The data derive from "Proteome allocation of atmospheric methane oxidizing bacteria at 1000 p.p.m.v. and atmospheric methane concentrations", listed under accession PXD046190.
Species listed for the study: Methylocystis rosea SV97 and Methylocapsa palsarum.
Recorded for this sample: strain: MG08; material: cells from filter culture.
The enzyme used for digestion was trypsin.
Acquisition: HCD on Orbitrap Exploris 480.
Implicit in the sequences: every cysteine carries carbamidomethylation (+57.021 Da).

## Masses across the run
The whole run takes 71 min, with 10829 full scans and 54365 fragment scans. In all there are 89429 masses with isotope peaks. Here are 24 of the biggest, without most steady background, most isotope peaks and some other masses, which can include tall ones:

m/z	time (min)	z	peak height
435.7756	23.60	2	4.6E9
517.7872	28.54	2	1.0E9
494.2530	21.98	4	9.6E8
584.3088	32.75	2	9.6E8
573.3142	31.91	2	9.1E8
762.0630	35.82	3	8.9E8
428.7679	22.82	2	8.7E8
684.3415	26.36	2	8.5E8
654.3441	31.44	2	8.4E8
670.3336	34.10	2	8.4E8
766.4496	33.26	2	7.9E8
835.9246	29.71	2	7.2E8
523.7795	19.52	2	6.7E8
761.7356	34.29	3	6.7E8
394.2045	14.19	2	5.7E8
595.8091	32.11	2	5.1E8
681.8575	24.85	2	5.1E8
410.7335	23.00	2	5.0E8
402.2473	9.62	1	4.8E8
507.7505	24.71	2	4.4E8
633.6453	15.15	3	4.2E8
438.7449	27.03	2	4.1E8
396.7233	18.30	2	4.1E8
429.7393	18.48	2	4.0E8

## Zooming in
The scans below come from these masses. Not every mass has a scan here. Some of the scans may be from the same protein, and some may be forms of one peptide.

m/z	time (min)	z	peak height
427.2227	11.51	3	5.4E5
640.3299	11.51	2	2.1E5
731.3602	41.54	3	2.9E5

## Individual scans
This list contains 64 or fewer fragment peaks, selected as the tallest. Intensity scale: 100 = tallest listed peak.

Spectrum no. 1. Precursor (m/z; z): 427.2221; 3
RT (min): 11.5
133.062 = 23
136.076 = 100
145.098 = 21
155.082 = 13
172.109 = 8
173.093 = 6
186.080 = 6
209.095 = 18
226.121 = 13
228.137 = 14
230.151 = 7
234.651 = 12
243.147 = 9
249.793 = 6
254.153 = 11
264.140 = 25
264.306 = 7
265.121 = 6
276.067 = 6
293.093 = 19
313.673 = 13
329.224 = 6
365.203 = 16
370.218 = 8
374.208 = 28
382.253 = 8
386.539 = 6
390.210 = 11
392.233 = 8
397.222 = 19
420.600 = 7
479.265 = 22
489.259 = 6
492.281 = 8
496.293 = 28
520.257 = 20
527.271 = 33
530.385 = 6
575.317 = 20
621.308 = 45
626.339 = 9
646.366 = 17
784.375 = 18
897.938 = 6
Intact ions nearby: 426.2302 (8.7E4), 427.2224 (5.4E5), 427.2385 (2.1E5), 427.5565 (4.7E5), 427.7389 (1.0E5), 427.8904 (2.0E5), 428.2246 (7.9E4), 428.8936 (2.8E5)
Fragment matches: 133.062 = y1, 293.093 = y2, 520.257 = y4, 621.308 = y5, 784.375 = y6, 243.147 = b2, 397.222 = b4, 496.293 = b5, 276.067 = y2-NH3, 226.121 = b2-NH3, 479.265 = b5-NH3, 155.082 = int PG, 230.151 = int TK, 254.153 = int PGV, 265.121 = int YT, 329.224 = int TKV, 646.366 = int PGVYTK, 136.076 = Imm-Y
First choice: NKPGVYTKVCN
Conf.: high, 99%

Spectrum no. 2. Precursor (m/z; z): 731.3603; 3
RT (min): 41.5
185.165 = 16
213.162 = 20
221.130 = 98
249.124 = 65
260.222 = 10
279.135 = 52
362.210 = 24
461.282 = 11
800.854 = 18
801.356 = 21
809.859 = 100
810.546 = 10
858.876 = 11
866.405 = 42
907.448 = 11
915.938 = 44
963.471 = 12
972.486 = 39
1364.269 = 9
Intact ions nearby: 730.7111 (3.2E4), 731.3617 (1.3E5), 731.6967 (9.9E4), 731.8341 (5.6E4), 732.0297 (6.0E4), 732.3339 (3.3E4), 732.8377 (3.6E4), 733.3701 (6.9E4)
Fragment matches: -
First choice: unassigned

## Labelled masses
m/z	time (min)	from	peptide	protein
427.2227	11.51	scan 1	NKPGVYTKVCN	Trypsin (P00761) of Sus scrofa, a contaminant
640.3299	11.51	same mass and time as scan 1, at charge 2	NKPGVYTKVCN	Trypsin (P00761) of Sus scrofa, a contaminant
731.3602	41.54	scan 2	unassigned	-